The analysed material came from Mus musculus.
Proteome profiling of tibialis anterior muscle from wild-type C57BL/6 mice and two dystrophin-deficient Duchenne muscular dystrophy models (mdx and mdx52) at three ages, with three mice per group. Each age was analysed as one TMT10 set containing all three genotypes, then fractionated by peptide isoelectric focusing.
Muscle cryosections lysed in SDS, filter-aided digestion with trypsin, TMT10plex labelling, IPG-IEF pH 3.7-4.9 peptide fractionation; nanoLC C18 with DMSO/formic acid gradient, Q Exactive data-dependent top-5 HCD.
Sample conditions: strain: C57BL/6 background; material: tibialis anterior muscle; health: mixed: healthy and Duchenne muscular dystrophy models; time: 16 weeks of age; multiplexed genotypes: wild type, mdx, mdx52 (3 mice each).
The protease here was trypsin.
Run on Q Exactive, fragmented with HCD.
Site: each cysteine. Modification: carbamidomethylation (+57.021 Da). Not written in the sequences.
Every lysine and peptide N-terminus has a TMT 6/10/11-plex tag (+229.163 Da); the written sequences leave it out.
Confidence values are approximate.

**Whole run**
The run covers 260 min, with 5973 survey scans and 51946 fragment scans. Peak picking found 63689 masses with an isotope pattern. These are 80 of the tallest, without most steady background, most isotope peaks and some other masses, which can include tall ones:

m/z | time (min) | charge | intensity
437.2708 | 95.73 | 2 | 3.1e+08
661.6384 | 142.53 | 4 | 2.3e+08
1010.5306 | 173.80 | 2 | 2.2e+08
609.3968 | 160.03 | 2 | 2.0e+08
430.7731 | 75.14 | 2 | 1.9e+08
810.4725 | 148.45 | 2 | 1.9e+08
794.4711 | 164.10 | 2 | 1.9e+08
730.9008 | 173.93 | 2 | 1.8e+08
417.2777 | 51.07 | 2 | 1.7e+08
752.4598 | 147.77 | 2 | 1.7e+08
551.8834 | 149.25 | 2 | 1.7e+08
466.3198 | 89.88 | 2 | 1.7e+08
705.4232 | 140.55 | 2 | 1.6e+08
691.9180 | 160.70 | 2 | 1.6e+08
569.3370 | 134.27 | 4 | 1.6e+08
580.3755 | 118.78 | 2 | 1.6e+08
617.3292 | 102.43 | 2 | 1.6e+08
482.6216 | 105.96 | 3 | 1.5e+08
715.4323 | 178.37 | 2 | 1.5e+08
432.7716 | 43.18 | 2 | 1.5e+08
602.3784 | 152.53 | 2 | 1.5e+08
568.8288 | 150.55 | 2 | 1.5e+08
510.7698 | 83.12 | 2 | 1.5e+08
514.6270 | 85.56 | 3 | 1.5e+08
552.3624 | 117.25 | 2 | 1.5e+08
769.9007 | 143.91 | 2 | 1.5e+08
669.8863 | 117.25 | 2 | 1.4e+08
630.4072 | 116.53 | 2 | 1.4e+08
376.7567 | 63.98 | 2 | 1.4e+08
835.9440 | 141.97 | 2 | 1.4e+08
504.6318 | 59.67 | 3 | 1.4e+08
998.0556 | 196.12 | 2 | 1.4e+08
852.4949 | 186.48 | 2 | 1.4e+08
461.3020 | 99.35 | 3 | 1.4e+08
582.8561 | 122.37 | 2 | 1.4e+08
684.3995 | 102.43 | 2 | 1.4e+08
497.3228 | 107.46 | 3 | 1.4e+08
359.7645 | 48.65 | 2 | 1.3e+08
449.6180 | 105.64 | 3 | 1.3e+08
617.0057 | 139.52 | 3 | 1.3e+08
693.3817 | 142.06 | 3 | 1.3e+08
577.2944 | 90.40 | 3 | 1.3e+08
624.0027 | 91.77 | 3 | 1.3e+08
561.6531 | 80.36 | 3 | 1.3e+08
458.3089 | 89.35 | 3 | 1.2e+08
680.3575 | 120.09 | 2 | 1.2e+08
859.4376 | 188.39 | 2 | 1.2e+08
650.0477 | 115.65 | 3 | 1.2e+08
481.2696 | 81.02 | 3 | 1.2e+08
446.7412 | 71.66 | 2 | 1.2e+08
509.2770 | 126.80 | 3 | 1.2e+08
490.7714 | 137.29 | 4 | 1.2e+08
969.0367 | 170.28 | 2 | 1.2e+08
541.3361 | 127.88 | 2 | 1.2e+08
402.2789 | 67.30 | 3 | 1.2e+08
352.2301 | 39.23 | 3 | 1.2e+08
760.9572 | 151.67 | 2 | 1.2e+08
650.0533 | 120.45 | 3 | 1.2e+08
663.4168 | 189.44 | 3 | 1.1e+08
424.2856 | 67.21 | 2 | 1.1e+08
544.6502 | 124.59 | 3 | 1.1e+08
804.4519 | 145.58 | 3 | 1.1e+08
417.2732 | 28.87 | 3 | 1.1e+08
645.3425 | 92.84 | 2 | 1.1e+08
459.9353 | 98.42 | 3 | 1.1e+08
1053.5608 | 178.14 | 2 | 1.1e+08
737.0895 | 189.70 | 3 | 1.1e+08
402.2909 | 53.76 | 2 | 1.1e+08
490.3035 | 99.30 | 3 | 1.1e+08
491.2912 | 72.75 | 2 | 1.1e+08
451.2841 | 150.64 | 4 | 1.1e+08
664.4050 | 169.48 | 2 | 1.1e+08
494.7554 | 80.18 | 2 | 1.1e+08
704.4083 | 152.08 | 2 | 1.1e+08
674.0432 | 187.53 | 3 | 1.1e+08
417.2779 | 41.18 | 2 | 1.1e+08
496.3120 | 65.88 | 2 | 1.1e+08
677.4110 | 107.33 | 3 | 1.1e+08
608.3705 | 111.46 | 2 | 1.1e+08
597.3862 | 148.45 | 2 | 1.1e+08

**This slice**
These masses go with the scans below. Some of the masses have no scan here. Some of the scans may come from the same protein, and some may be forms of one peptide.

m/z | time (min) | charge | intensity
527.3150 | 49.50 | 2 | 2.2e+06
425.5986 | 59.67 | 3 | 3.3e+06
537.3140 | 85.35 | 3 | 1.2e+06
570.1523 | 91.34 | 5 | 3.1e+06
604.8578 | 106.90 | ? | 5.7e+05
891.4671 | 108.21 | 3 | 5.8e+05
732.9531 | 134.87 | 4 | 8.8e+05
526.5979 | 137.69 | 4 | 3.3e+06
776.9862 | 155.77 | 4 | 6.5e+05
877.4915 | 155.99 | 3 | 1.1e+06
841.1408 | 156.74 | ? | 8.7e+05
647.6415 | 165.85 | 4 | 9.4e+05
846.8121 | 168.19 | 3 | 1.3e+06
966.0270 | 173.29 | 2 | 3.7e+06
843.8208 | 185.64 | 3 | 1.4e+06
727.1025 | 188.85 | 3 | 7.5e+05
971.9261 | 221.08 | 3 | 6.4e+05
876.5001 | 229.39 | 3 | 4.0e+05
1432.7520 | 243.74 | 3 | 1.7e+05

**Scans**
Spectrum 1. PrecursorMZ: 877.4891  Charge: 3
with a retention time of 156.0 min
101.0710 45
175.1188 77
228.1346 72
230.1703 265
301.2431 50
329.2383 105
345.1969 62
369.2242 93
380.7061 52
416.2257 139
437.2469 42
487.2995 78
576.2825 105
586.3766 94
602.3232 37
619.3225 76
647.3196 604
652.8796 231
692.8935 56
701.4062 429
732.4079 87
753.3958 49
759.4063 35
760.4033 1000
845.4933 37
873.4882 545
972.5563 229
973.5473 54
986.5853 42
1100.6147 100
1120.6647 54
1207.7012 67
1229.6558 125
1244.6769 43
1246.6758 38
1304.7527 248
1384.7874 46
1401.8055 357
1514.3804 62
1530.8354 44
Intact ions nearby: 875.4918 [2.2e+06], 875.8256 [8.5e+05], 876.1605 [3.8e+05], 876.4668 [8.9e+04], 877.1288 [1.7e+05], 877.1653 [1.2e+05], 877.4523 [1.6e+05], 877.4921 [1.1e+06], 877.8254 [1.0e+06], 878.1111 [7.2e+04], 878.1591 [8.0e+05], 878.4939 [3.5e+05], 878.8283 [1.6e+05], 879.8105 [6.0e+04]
Best match: DSSGALIVQEPPSFVTKPGSR (99%)
Protein: Titin (Ttn, A2ASS6)
What each peak is:
- 175.1188: y1
- 416.2257: y4
- 487.2995: y7(2+)
- 1120.6647: y8
- 1207.7012: y9
- 1304.7527: y10
- 652.8796: y10(2+)
- 1401.8055: y11
- 701.4062: y11(2+)
- 1530.8354: y12
- 345.1969: b1
- 576.2825: b4
- 647.3196: b5
- 760.4033: b6
- 873.4882: b7
- 972.5563: b8
- 1100.6147: b9
- 1229.6558: b10
- 1384.7874: y11-NH3
- 692.8935: y11-NH3(2+)
- 619.3225: a5
- 732.4079: a6
- 845.4933: a7
- 228.1346: internal VQ
- 101.0710: imm(Q)
- 230.1703: cleaved tag
- 973.5473: b8 13C

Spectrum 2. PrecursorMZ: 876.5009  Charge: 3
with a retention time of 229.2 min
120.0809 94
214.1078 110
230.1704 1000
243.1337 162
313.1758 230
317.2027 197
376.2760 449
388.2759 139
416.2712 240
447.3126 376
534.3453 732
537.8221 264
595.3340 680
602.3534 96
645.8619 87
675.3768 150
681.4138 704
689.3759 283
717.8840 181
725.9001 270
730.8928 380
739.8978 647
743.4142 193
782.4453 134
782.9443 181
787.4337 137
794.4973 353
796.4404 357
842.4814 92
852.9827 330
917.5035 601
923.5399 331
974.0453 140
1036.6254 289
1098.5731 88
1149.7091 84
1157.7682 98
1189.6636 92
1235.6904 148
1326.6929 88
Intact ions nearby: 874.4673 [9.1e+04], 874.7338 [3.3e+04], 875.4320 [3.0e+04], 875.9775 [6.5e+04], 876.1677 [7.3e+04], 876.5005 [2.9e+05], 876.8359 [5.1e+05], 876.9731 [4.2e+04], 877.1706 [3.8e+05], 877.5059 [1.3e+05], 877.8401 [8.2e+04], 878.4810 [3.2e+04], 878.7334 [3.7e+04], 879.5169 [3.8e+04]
Best match: SVWKDDTSTILELFSAK (99%)
Protein: Titin (Ttn, A2ASS6)
What each peak is:
- 376.2760: y1
- 447.3126: y2
- 534.3453: y3
- 681.4138: y4
- 794.4973: y5
- 923.5399: y6
- 1036.6254: y7
- 1149.7091: y8
- 317.2027: b1
- 416.2712: b2
- 602.3534: b3
- 537.8221: b5(2+)
- 1189.6636: b6
- 595.3340: b6(2+)
- 645.8619: b7(2+)
- 689.3759: b8(2+)
- 739.8978: b9(2+)
- 796.4404: b10(2+)
- 852.9827: b11(2+)
- 917.5035: b12(2+)
- 974.0453: b13(2+)
- 730.8928: b9-H2O(2+)
- 787.4337: b10-H2O(2+)
- 388.2759: a2
- 243.1337: internal LE
- 120.0809: imm(F)
- 230.1704: cleaved tag

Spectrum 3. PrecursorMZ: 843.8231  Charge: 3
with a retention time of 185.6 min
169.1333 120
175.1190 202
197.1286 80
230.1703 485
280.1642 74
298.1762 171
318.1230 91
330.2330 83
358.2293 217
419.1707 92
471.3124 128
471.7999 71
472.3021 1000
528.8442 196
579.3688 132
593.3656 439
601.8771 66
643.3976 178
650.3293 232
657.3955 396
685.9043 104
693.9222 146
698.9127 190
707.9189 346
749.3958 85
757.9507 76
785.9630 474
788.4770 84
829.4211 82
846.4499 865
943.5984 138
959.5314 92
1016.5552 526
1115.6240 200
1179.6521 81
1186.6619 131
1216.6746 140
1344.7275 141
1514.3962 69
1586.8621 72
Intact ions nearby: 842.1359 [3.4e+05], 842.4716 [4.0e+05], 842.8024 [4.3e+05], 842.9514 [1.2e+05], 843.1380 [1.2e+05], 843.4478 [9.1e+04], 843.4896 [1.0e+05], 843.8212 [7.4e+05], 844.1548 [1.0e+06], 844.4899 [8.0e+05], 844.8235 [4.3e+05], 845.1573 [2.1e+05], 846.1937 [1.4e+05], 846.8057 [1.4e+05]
Best match: QLKDIEQTVGLPVTLTCR (99%)
Protein: Titin (Ttn, A2ASS6)
What each peak is:
- 175.1190: y1
- 650.3293: y5
- 749.3958: y6
- 846.4499: y7
- 959.5314: y8
- 1016.5552: y9
- 1115.6240: y10
- 1216.6746: y11
- 1344.7275: y12
- 1586.8621: y14
- 358.2293: b1
- 471.3124: b2
- 943.5984: b4
- 472.3021: b4(2+)
- 528.8442: b5(2+)
- 593.3656: b6(2+)
- 657.3955: b7(2+)
- 707.9189: b8(2+)
- 785.9630: b10(2+)
- 318.1230: y2-NH3
- 419.1707: y3-NH3
- 829.4211: y7-NH3
- 698.9127: b8-H2O(2+)
- 330.2330: a1
- 169.1333: internal PV-CO
- 197.1286: internal PV
- 280.1642: internal PVT-H2O
- 298.1762: internal PVT
- 230.1703: cleaved tag

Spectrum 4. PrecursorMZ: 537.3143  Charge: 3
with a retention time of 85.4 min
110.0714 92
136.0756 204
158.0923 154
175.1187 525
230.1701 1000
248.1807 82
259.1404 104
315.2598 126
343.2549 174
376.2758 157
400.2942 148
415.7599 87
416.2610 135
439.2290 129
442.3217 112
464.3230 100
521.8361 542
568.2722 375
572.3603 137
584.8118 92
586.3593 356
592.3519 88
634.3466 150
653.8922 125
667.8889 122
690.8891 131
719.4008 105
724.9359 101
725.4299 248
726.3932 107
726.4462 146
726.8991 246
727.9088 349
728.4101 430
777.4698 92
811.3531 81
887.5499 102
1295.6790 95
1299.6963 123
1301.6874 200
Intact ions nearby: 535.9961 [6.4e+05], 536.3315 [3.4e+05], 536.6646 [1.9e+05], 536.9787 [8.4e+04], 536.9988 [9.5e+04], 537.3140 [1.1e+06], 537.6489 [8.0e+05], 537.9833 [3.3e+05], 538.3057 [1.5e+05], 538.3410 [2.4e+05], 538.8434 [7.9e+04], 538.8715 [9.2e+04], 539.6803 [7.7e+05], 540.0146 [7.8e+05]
Best match: IVKQDEYTR (99%)
Protein: Titin (Ttn, A2ASS6)
What each peak is:
- 175.1187: y1
- 439.2290: y3
- 568.2722: y4
- 811.3531: y6
- 584.8118: y7(2+)
- 634.3466: y8(2+)
- 343.2549: b1
- 442.3217: b2
- 400.2942: b3(2+)
- 464.3230: b4(2+)
- 521.8361: b5(2+)
- 586.3593: b6(2+)
- 667.8889: b7(2+)
- 158.0923: y1-NH3
- 259.1404: y2-NH3
- 315.2598: a1
- 136.0756: imm(Y)
- 230.1701: cleaved tag

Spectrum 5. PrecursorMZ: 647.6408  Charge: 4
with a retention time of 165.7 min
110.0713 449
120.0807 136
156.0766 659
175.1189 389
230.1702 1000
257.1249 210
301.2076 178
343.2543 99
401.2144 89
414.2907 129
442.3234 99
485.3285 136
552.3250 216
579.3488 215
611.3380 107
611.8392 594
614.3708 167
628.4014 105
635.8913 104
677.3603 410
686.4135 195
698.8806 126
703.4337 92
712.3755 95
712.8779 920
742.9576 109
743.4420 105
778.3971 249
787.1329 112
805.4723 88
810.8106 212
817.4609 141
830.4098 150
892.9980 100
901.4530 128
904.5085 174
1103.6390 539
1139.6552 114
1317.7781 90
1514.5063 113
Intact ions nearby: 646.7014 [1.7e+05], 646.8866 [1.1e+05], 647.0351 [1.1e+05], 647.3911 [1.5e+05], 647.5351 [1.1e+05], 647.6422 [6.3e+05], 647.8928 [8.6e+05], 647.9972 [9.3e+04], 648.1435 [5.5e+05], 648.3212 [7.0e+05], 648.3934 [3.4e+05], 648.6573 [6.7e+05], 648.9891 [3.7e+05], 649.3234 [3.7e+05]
Best match: ALAEEGKITIPTFKPER (99%)
Protein: Titin (Ttn, A2ASS6)
What each peak is:
- 175.1189: y1
- 401.2144: y3
- 1103.6390: y7
- 552.3250: y7(2+)
- 1317.7781: y9
- 301.2076: b1
- 414.2907: b2
- 485.3285: b3
- 614.3708: b4
- 579.3488: b7(2+)
- 635.8913: b8(2+)
- 686.4135: b9(2+)
- 742.9576: b10(2+)
- 703.4337: internal PTFK
- 120.0807: imm(F)
- 230.1702: cleaved tag
Looks chimeric with: LVWFEHAGQIQNDR, charge 3, m/z 648.01; its peaks: b2 442.3234, b3 628.4014, y7 830.4098, y8 901.4530, b5 904.5085

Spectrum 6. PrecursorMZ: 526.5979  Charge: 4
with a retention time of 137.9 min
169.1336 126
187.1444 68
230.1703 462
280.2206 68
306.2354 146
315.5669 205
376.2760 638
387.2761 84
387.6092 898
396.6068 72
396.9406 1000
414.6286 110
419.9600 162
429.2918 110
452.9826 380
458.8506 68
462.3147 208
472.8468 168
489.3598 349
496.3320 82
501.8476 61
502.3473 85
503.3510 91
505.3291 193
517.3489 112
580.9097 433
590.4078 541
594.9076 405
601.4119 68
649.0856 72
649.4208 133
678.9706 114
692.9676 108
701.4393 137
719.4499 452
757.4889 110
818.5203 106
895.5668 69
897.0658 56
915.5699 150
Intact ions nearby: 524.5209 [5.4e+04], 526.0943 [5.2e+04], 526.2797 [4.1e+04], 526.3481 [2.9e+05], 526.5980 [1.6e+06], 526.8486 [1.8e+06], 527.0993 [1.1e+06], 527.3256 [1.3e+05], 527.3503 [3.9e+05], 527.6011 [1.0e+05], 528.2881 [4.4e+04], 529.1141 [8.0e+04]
Best match: KKPFPVETLK (99%)
Protein: Titin (Ttn, A2ASS6)
What each peak is:
- 376.2760: y1
- 489.3598: y2
- 590.4078: y3
- 719.4499: y4
- 818.5203: y5
- 915.5699: y6
- 472.8468: b2(2+)
- 315.5669: b2(3+)
- 594.9076: b4(2+)
- 396.9406: b4(3+)
- 429.2918: b5(3+)
- 692.9676: b6(2+)
- 462.3147: b6(3+)
- 757.4889: b7(2+)
- 505.3291: b7(3+)
- 701.4393: y4-H2O
- 230.1703: cleaved tag

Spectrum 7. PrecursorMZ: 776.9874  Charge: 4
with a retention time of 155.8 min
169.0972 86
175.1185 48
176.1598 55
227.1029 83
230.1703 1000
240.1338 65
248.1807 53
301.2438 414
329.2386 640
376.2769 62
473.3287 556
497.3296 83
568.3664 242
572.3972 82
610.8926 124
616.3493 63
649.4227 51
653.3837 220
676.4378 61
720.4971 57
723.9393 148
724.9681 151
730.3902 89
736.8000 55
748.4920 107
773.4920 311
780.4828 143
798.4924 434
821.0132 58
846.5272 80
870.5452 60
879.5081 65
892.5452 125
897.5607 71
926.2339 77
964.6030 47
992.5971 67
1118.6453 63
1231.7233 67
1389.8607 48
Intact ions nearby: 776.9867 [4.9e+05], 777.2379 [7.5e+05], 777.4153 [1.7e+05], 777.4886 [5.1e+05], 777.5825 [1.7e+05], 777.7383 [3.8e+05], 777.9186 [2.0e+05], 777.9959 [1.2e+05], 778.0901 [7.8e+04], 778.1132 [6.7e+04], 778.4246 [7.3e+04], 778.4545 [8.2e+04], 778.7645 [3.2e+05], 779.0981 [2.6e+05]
Best match: VPAAPPTKPEIPPPKVPEVPK (99%)
Protein: a variant or close relative of Titin (Ttn, A2ASS6)
What each peak is:
- 376.2769: y1
- 473.3287: y2
- 572.3972: y3
- 798.4924: y5
- 897.5607: y6
- 676.4378: y8(2+)
- 724.9681: y9(2+)
- 773.4920: y10(2+)
- 846.5272: y17(3+)
- 926.2339: y20(3+)
- 329.2386: b1
- 497.3296: b3
- 568.3664: b4
- 610.8926: b8(2+)
- 723.9393: b10(2+)
- 780.4828: b11(2+)
- 736.8000: b15(3+)
- 301.2438: a1
- 169.0972: internal PA
- 227.1029: internal PE
- 240.1338: internal PAA
- 649.4227: internal PPPK
- 748.4920: internal PPPKV
- 879.5081: internal PPTKPE
- 230.1703: cleaved tag

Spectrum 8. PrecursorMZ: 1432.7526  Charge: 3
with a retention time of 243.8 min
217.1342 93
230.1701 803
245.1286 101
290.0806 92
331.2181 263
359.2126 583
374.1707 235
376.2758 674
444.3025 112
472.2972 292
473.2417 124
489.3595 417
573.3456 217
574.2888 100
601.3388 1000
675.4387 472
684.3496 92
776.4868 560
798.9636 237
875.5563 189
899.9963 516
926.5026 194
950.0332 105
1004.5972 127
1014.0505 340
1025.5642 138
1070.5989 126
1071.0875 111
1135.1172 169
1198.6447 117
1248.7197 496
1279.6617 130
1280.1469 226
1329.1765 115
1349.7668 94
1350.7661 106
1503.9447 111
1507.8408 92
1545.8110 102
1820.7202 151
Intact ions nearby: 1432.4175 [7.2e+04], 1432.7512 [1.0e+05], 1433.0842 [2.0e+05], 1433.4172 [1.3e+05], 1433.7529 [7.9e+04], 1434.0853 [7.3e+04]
Best match: ELEPVEVVKDSDVELECEVMGTTPFEVTWLK picked at isotope +1 (99%)
Protein: Titin (Ttn, A2ASS6)
What each peak is:
- 376.2758: y1
- 489.3595: y2
- 675.4387: y3
- 776.4868: y4
- 875.5563: y5
- 1004.5972: y6
- 1248.7197: y8
- 1349.7668: y9
- 1507.8408: y11
- 359.2126: b1
- 472.2972: b2
- 601.3388: b3
- 926.5026: b6
- 1025.5642: b7
- 798.9636: b10(2+)
- 899.9963: b12(2+)
- 1014.0505: b14(2+)
- 1070.5989: b15(2+)
- 1135.1172: b16(2+)
- 1279.6617: b18(2+)
- 1329.1765: b19(2+)
- 331.2181: a1
- 444.3025: a2
- 573.3456: a3
- 217.1342: internal PF-CO
- 245.1286: internal PF
- 290.0806: internal EC
- 374.1707: internal PFE
- 473.2417: internal PFEV
- 574.2888: internal PFEVT
- 230.1701: cleaved tag
- 1071.0875: b15(2+) 13C
- 1280.1469: b18(2+) 13C
- 1350.7661: y9 13C

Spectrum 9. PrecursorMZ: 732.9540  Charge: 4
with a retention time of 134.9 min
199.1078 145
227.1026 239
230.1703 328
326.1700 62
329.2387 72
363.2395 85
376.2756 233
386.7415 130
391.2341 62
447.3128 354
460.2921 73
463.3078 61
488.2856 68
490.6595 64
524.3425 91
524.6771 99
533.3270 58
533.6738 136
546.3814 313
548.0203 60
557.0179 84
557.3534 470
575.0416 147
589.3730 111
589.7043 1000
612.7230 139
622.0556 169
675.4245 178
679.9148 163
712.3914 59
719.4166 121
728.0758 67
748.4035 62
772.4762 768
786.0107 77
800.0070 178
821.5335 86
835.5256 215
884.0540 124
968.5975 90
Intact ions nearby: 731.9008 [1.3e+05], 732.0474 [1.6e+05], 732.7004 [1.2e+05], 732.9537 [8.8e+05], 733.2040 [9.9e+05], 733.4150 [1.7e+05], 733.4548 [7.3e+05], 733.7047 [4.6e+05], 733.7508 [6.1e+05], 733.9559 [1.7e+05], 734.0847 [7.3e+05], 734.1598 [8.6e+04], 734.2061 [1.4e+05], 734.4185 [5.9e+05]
Best match: VVTKPKEEAPPPPVPEVAK (99%)
Protein: a variant or close relative of Titin (Ttn, A2ASS6)
What each peak is:
- 376.2756: y1
- 447.3128: y2
- 546.3814: y3
- 675.4245: y4
- 772.4762: y5
- 386.7415: y5(2+)
- 968.5975: y7
- 533.3270: y8(2+)
- 329.2387: b1
- 490.6595: b7(3+)
- 800.0070: b8(2+)
- 533.6738: b8(3+)
- 835.5256: b9(2+)
- 557.3534: b9(3+)
- 884.0540: b10(2+)
- 589.7043: b10(3+)
- 622.0556: b11(3+)
- 199.1078: internal PE-CO
- 227.1026: internal PE
- 326.1700: internal VPE
- 391.2341: internal PPPV
- 488.2856: internal PPPPV
- 230.1703: cleaved tag

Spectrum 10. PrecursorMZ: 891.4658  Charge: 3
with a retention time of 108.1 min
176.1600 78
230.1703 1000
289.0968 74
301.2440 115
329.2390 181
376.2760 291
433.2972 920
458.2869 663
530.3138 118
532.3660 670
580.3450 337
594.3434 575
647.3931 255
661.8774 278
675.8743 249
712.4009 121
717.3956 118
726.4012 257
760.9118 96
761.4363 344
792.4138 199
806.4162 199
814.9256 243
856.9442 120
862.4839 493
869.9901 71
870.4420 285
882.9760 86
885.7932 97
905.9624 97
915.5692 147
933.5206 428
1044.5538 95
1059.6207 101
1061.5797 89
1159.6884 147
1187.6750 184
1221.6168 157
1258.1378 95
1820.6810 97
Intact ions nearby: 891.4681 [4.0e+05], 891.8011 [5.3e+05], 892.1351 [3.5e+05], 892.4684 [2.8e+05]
Best match: VGKGDSGQYTCQATNDVGK (99%)
Protein: Titin (Ttn, A2ASS6)
What each peak is:
- 376.2760: y1
- 433.2972: y2
- 532.3660: y3
- 647.3931: y4
- 761.4363: y5
- 862.4839: y6
- 933.5206: y7
- 1061.5797: y8
- 1221.6168: y9
- 329.2390: b1
- 915.5692: b5
- 458.2869: b5(2+)
- 1059.6207: b7
- 530.3138: b7(2+)
- 1187.6750: b8
- 594.3434: b8(2+)
- 675.8743: b9(2+)
- 726.4012: b10(2+)
- 806.4162: b11(2+)
- 870.4420: b12(2+)
- 905.9624: b13(2+)
- 1044.5538: y8-NH3
- 717.3956: b10-H2O(2+)
- 301.2440: a1
- 1159.6884: a8
- 885.7932: p-NH3(3+)
- 289.0968: internal CQ
- 230.1703: cleaved tag

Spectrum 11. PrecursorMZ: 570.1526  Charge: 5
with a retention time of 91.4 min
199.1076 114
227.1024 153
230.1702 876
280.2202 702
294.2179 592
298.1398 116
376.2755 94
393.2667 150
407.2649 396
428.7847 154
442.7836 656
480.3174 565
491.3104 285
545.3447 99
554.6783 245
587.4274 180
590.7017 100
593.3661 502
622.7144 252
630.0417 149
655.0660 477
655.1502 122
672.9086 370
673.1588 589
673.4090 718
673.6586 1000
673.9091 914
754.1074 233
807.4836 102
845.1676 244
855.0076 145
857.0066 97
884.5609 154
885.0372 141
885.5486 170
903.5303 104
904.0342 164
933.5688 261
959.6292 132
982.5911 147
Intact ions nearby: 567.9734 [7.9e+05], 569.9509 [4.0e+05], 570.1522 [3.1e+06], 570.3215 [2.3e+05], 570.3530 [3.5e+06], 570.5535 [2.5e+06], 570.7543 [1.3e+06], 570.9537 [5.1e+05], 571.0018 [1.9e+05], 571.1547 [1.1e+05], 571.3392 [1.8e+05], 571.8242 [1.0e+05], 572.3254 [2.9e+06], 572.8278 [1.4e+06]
Best match: KPEAPPPKEPEPEKK (99%)
Protein: a variant or close relative of Titin (Ttn, A2ASS6)
What each peak is:
- 376.2755: y1
- 959.6292: y4
- 480.3174: y4(2+)
- 593.3661: y6(2+)
- 885.0372: y9(2+)
- 933.5688: y10(2+)
- 622.7144: y10(3+)
- 655.0660: y11(3+)
- 754.1074: y14(3+)
- 587.4274: b1
- 294.2179: b1(2+)
- 407.2649: b3(2+)
- 884.5609: b4
- 442.7836: b4(2+)
- 491.3104: b5(2+)
- 554.6783: b9(3+)
- 630.0417: b11(3+)
- 199.1076: internal PE-CO
- 227.1024: internal PE
- 298.1398: internal PEA
- 230.1702: cleaved tag
- 885.5486: y9(2+) 13C

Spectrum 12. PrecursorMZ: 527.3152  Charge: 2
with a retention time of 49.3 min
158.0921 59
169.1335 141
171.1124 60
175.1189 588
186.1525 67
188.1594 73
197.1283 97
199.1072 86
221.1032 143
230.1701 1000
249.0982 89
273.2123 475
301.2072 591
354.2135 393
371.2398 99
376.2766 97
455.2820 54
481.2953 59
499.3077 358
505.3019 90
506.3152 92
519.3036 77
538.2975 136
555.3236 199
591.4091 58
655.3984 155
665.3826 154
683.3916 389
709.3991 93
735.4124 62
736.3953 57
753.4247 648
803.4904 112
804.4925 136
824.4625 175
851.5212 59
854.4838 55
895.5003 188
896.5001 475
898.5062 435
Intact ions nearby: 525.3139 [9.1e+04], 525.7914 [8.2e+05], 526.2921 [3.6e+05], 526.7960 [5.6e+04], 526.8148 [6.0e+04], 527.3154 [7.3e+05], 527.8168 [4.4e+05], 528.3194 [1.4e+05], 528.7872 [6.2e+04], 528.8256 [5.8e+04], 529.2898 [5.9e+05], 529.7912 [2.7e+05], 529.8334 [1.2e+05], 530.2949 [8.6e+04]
Best match: APTPSPVR (98%)
Protein: Titin (Ttn, A2ASS6)
What each peak is:
- 175.1189: y1
- 371.2398: y3
- 555.3236: y5
- 753.4247: y7
- 301.2072: b1
- 499.3077: b3
- 683.3916: b5
- 158.0921: y1-NH3
- 354.2135: y3-NH3
- 538.2975: y5-NH3
- 735.4124: y7-H2O
- 736.3953: y7-NH3
- 481.2953: b3-H2O
- 665.3826: b5-H2O
- 273.2123: a1
- 655.3984: a5
- 169.1335: internal PV-CO
- 171.1124: internal PT-CO
- 197.1283: internal PV
- 199.1072: internal PT
- 230.1701: cleaved tag

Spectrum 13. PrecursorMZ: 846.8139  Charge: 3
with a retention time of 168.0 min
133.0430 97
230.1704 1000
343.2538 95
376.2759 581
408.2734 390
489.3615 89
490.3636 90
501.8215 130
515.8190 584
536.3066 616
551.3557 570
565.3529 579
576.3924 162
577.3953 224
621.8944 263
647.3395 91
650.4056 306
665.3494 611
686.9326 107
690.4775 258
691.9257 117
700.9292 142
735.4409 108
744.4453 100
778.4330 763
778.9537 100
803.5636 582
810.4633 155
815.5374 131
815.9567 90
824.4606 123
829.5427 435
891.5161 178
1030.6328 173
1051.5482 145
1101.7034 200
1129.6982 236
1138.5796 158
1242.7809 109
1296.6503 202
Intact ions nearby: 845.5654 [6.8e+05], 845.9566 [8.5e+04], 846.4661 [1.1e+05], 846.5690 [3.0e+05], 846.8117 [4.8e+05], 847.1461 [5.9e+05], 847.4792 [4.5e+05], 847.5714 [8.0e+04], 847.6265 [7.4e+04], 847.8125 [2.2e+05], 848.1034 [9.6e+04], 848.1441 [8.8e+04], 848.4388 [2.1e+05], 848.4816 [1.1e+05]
Best match: LKDTGGVLGTSCILECK (99%)
Protein: Titin (Ttn, A2ASS6)
What each peak is:
- 376.2759: y1
- 536.3066: y2
- 665.3494: y3
- 778.4330: y4
- 891.5161: y5
- 1051.5482: y6
- 1138.5796: y7
- 1296.6503: y9
- 343.2538: b1
- 815.5374: b3
- 408.2734: b3(2+)
- 1030.6328: b6
- 515.8190: b6(2+)
- 1129.6982: b7
- 565.3529: b7(2+)
- 1242.7809: b8
- 621.8944: b8(2+)
- 650.4056: b9(2+)
- 700.9292: b10(2+)
- 744.4453: b11(2+)
- 824.4606: b12(2+)
- 647.3395: y3-H2O
- 691.9257: b10-H2O(2+)
- 735.4409: b11-H2O(2+)
- 1101.7034: a7
- 133.0430: imm(C(cam))
- 230.1704: cleaved tag

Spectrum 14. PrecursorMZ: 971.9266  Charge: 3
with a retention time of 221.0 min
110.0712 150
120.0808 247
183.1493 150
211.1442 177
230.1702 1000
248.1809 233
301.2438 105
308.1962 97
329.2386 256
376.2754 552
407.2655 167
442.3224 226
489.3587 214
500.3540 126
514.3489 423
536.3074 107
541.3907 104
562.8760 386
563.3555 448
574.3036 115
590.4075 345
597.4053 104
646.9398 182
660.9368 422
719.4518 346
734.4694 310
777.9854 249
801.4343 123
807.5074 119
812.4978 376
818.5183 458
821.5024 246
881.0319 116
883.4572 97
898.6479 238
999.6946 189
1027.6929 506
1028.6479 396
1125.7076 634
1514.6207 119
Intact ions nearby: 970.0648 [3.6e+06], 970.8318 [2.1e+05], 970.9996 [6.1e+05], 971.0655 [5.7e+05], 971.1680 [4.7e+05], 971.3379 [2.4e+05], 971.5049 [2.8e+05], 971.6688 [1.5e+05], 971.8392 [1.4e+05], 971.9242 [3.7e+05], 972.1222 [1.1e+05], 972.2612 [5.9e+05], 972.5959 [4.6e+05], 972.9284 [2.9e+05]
Best match: VIVKEPPVFSSFPPIVETLK (99%)
Protein: Titin (Ttn, A2ASS6)
What each peak is:
- 376.2754: y1
- 489.3587: y2
- 590.4075: y3
- 719.4518: y4
- 818.5183: y5
- 1028.6479: y7
- 1125.7076: y8
- 563.3555: y8(2+)
- 329.2386: b1
- 442.3224: b2
- 541.3907: b3
- 898.6479: b4
- 1027.6929: b5
- 514.3489: b5(2+)
- 562.8760: b6(2+)
- 660.9368: b8(2+)
- 734.4694: b9(2+)
- 777.9854: b10(2+)
- 821.5024: b11(2+)
- 812.4978: b11-H2O(2+)
- 301.2438: a1
- 999.6946: a5
- 183.1493: internal PI-CO
- 211.1442: internal PI
- 308.1962: internal PPI
- 407.2655: internal PPIV
- 536.3074: internal PPIVE
- 120.0808: imm(F)
- 230.1702: cleaved tag

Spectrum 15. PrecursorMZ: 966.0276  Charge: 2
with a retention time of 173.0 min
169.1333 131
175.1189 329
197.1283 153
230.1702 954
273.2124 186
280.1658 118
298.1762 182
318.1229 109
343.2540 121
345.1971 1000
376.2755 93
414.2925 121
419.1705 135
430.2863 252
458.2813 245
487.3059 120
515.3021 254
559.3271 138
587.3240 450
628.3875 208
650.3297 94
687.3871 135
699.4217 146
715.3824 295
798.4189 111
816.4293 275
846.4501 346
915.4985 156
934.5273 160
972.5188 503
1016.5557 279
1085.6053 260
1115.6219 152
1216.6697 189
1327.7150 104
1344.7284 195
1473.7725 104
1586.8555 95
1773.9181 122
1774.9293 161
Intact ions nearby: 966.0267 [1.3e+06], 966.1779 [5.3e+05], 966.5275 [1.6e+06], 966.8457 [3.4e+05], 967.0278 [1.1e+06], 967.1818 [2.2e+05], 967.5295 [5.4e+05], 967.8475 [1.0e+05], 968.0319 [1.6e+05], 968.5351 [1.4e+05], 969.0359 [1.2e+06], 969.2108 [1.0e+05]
Relative to scan 3, this peptide measures about 598.41 Da lighter. The peaks in common include scan 3's y1, y5, y7, y9, y10, y11, y12 and y14. Moved by the same mass: that scan's b4 to 345.1971 (b1 here).
Best match: DIEQTVGLPVTLTCR (99%)
Protein: Titin (Ttn, A2ASS6)
What each peak is:
- 175.1189: y1
- 650.3297: y5
- 846.4501: y7
- 1016.5557: y9
- 1115.6219: y10
- 1216.6697: y11
- 1344.7284: y12
- 1473.7725: y13
- 1586.8555: y14
- 345.1971: b1
- 458.2813: b2
- 587.3240: b3
- 715.3824: b4
- 816.4293: b5
- 915.4985: b6
- 972.5188: b7
- 1085.6053: b8
- 318.1229: y2-NH3
- 419.1705: y3-NH3
- 1327.7150: y12-NH3
- 798.4189: b5-H2O
- 430.2863: a2
- 559.3271: a3
- 687.3871: a4
- 169.1333: internal PV-CO
- 197.1283: internal PV
- 280.1658: internal PVT-H2O
- 298.1762: internal PVT
- 230.1702: cleaved tag

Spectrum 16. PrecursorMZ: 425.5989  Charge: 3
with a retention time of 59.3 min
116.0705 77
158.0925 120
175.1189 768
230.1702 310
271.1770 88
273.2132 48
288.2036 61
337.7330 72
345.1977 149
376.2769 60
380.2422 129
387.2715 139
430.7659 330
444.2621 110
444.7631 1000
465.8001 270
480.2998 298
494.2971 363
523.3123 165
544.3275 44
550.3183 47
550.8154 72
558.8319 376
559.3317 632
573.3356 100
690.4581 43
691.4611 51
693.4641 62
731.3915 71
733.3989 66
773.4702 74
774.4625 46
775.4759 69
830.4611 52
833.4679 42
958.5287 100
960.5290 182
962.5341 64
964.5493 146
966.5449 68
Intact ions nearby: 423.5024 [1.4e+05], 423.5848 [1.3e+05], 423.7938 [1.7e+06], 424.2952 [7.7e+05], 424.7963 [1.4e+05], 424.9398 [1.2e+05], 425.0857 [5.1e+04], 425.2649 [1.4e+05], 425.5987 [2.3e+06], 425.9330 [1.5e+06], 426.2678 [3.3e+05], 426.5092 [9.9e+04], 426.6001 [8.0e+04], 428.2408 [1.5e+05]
Best match: DKGEVIR (99%)
Protein: Titin (Ttn, A2ASS6)
What each peak is:
- 175.1189: y1
- 288.2036: y2
- 387.2715: y3
- 573.3356: y5
- 465.8001: y6(2+)
- 345.1977: b1
- 380.2422: b3(2+)
- 444.7631: b4(2+)
- 494.2971: b5(2+)
- 158.0925: y1-NH3
- 271.1770: y2-NH3
- 544.3275: internal KGE
- 230.1702: cleaved tag

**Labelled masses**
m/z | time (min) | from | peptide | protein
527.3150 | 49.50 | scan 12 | APTPSPVR | Ttn
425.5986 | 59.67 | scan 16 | DKGEVIR | Ttn
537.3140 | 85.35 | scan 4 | IVKQDEYTR | Ttn
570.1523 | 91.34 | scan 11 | KPEAPPPKEPEPEKK | a variant or close relative of Ttn
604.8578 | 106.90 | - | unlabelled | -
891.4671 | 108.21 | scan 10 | VGKGDSGQYTCQATNDVGK | Ttn
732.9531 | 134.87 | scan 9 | VVTKPKEEAPPPPVPEVAK | a variant or close relative of Ttn
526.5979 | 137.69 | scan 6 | KKPFPVETLK | Ttn
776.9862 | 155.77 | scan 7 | VPAAPPTKPEIPPPKVPEVPK | a variant or close relative of Ttn
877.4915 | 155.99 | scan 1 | DSSGALIVQEPPSFVTKPGSR | Ttn
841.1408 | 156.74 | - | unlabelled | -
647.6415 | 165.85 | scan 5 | ALAEEGKITIPTFKPER | Ttn
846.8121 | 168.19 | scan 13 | LKDTGGVLGTSCILECK | Ttn
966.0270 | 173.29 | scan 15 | DIEQTVGLPVTLTCR | Ttn
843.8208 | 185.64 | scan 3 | QLKDIEQTVGLPVTLTCR | Ttn
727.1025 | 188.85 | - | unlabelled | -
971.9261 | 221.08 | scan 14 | VIVKEPPVFSSFPPIVETLK | Ttn
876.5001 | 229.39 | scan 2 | SVWKDDTSTILELFSAK | Ttn
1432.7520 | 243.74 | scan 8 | ELEPVEVVKDSDVELECEVMGTTPFEVTWLK picked at isotope +1 | Ttn

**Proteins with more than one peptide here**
- Scans 1, 2, 3, 4, 5, 6, 7, 8, 9, 10, 11, 12, 13, 14, 15 and 16: 16 peptides of Titin (Ttn, A2ASS6) or of its close relatives.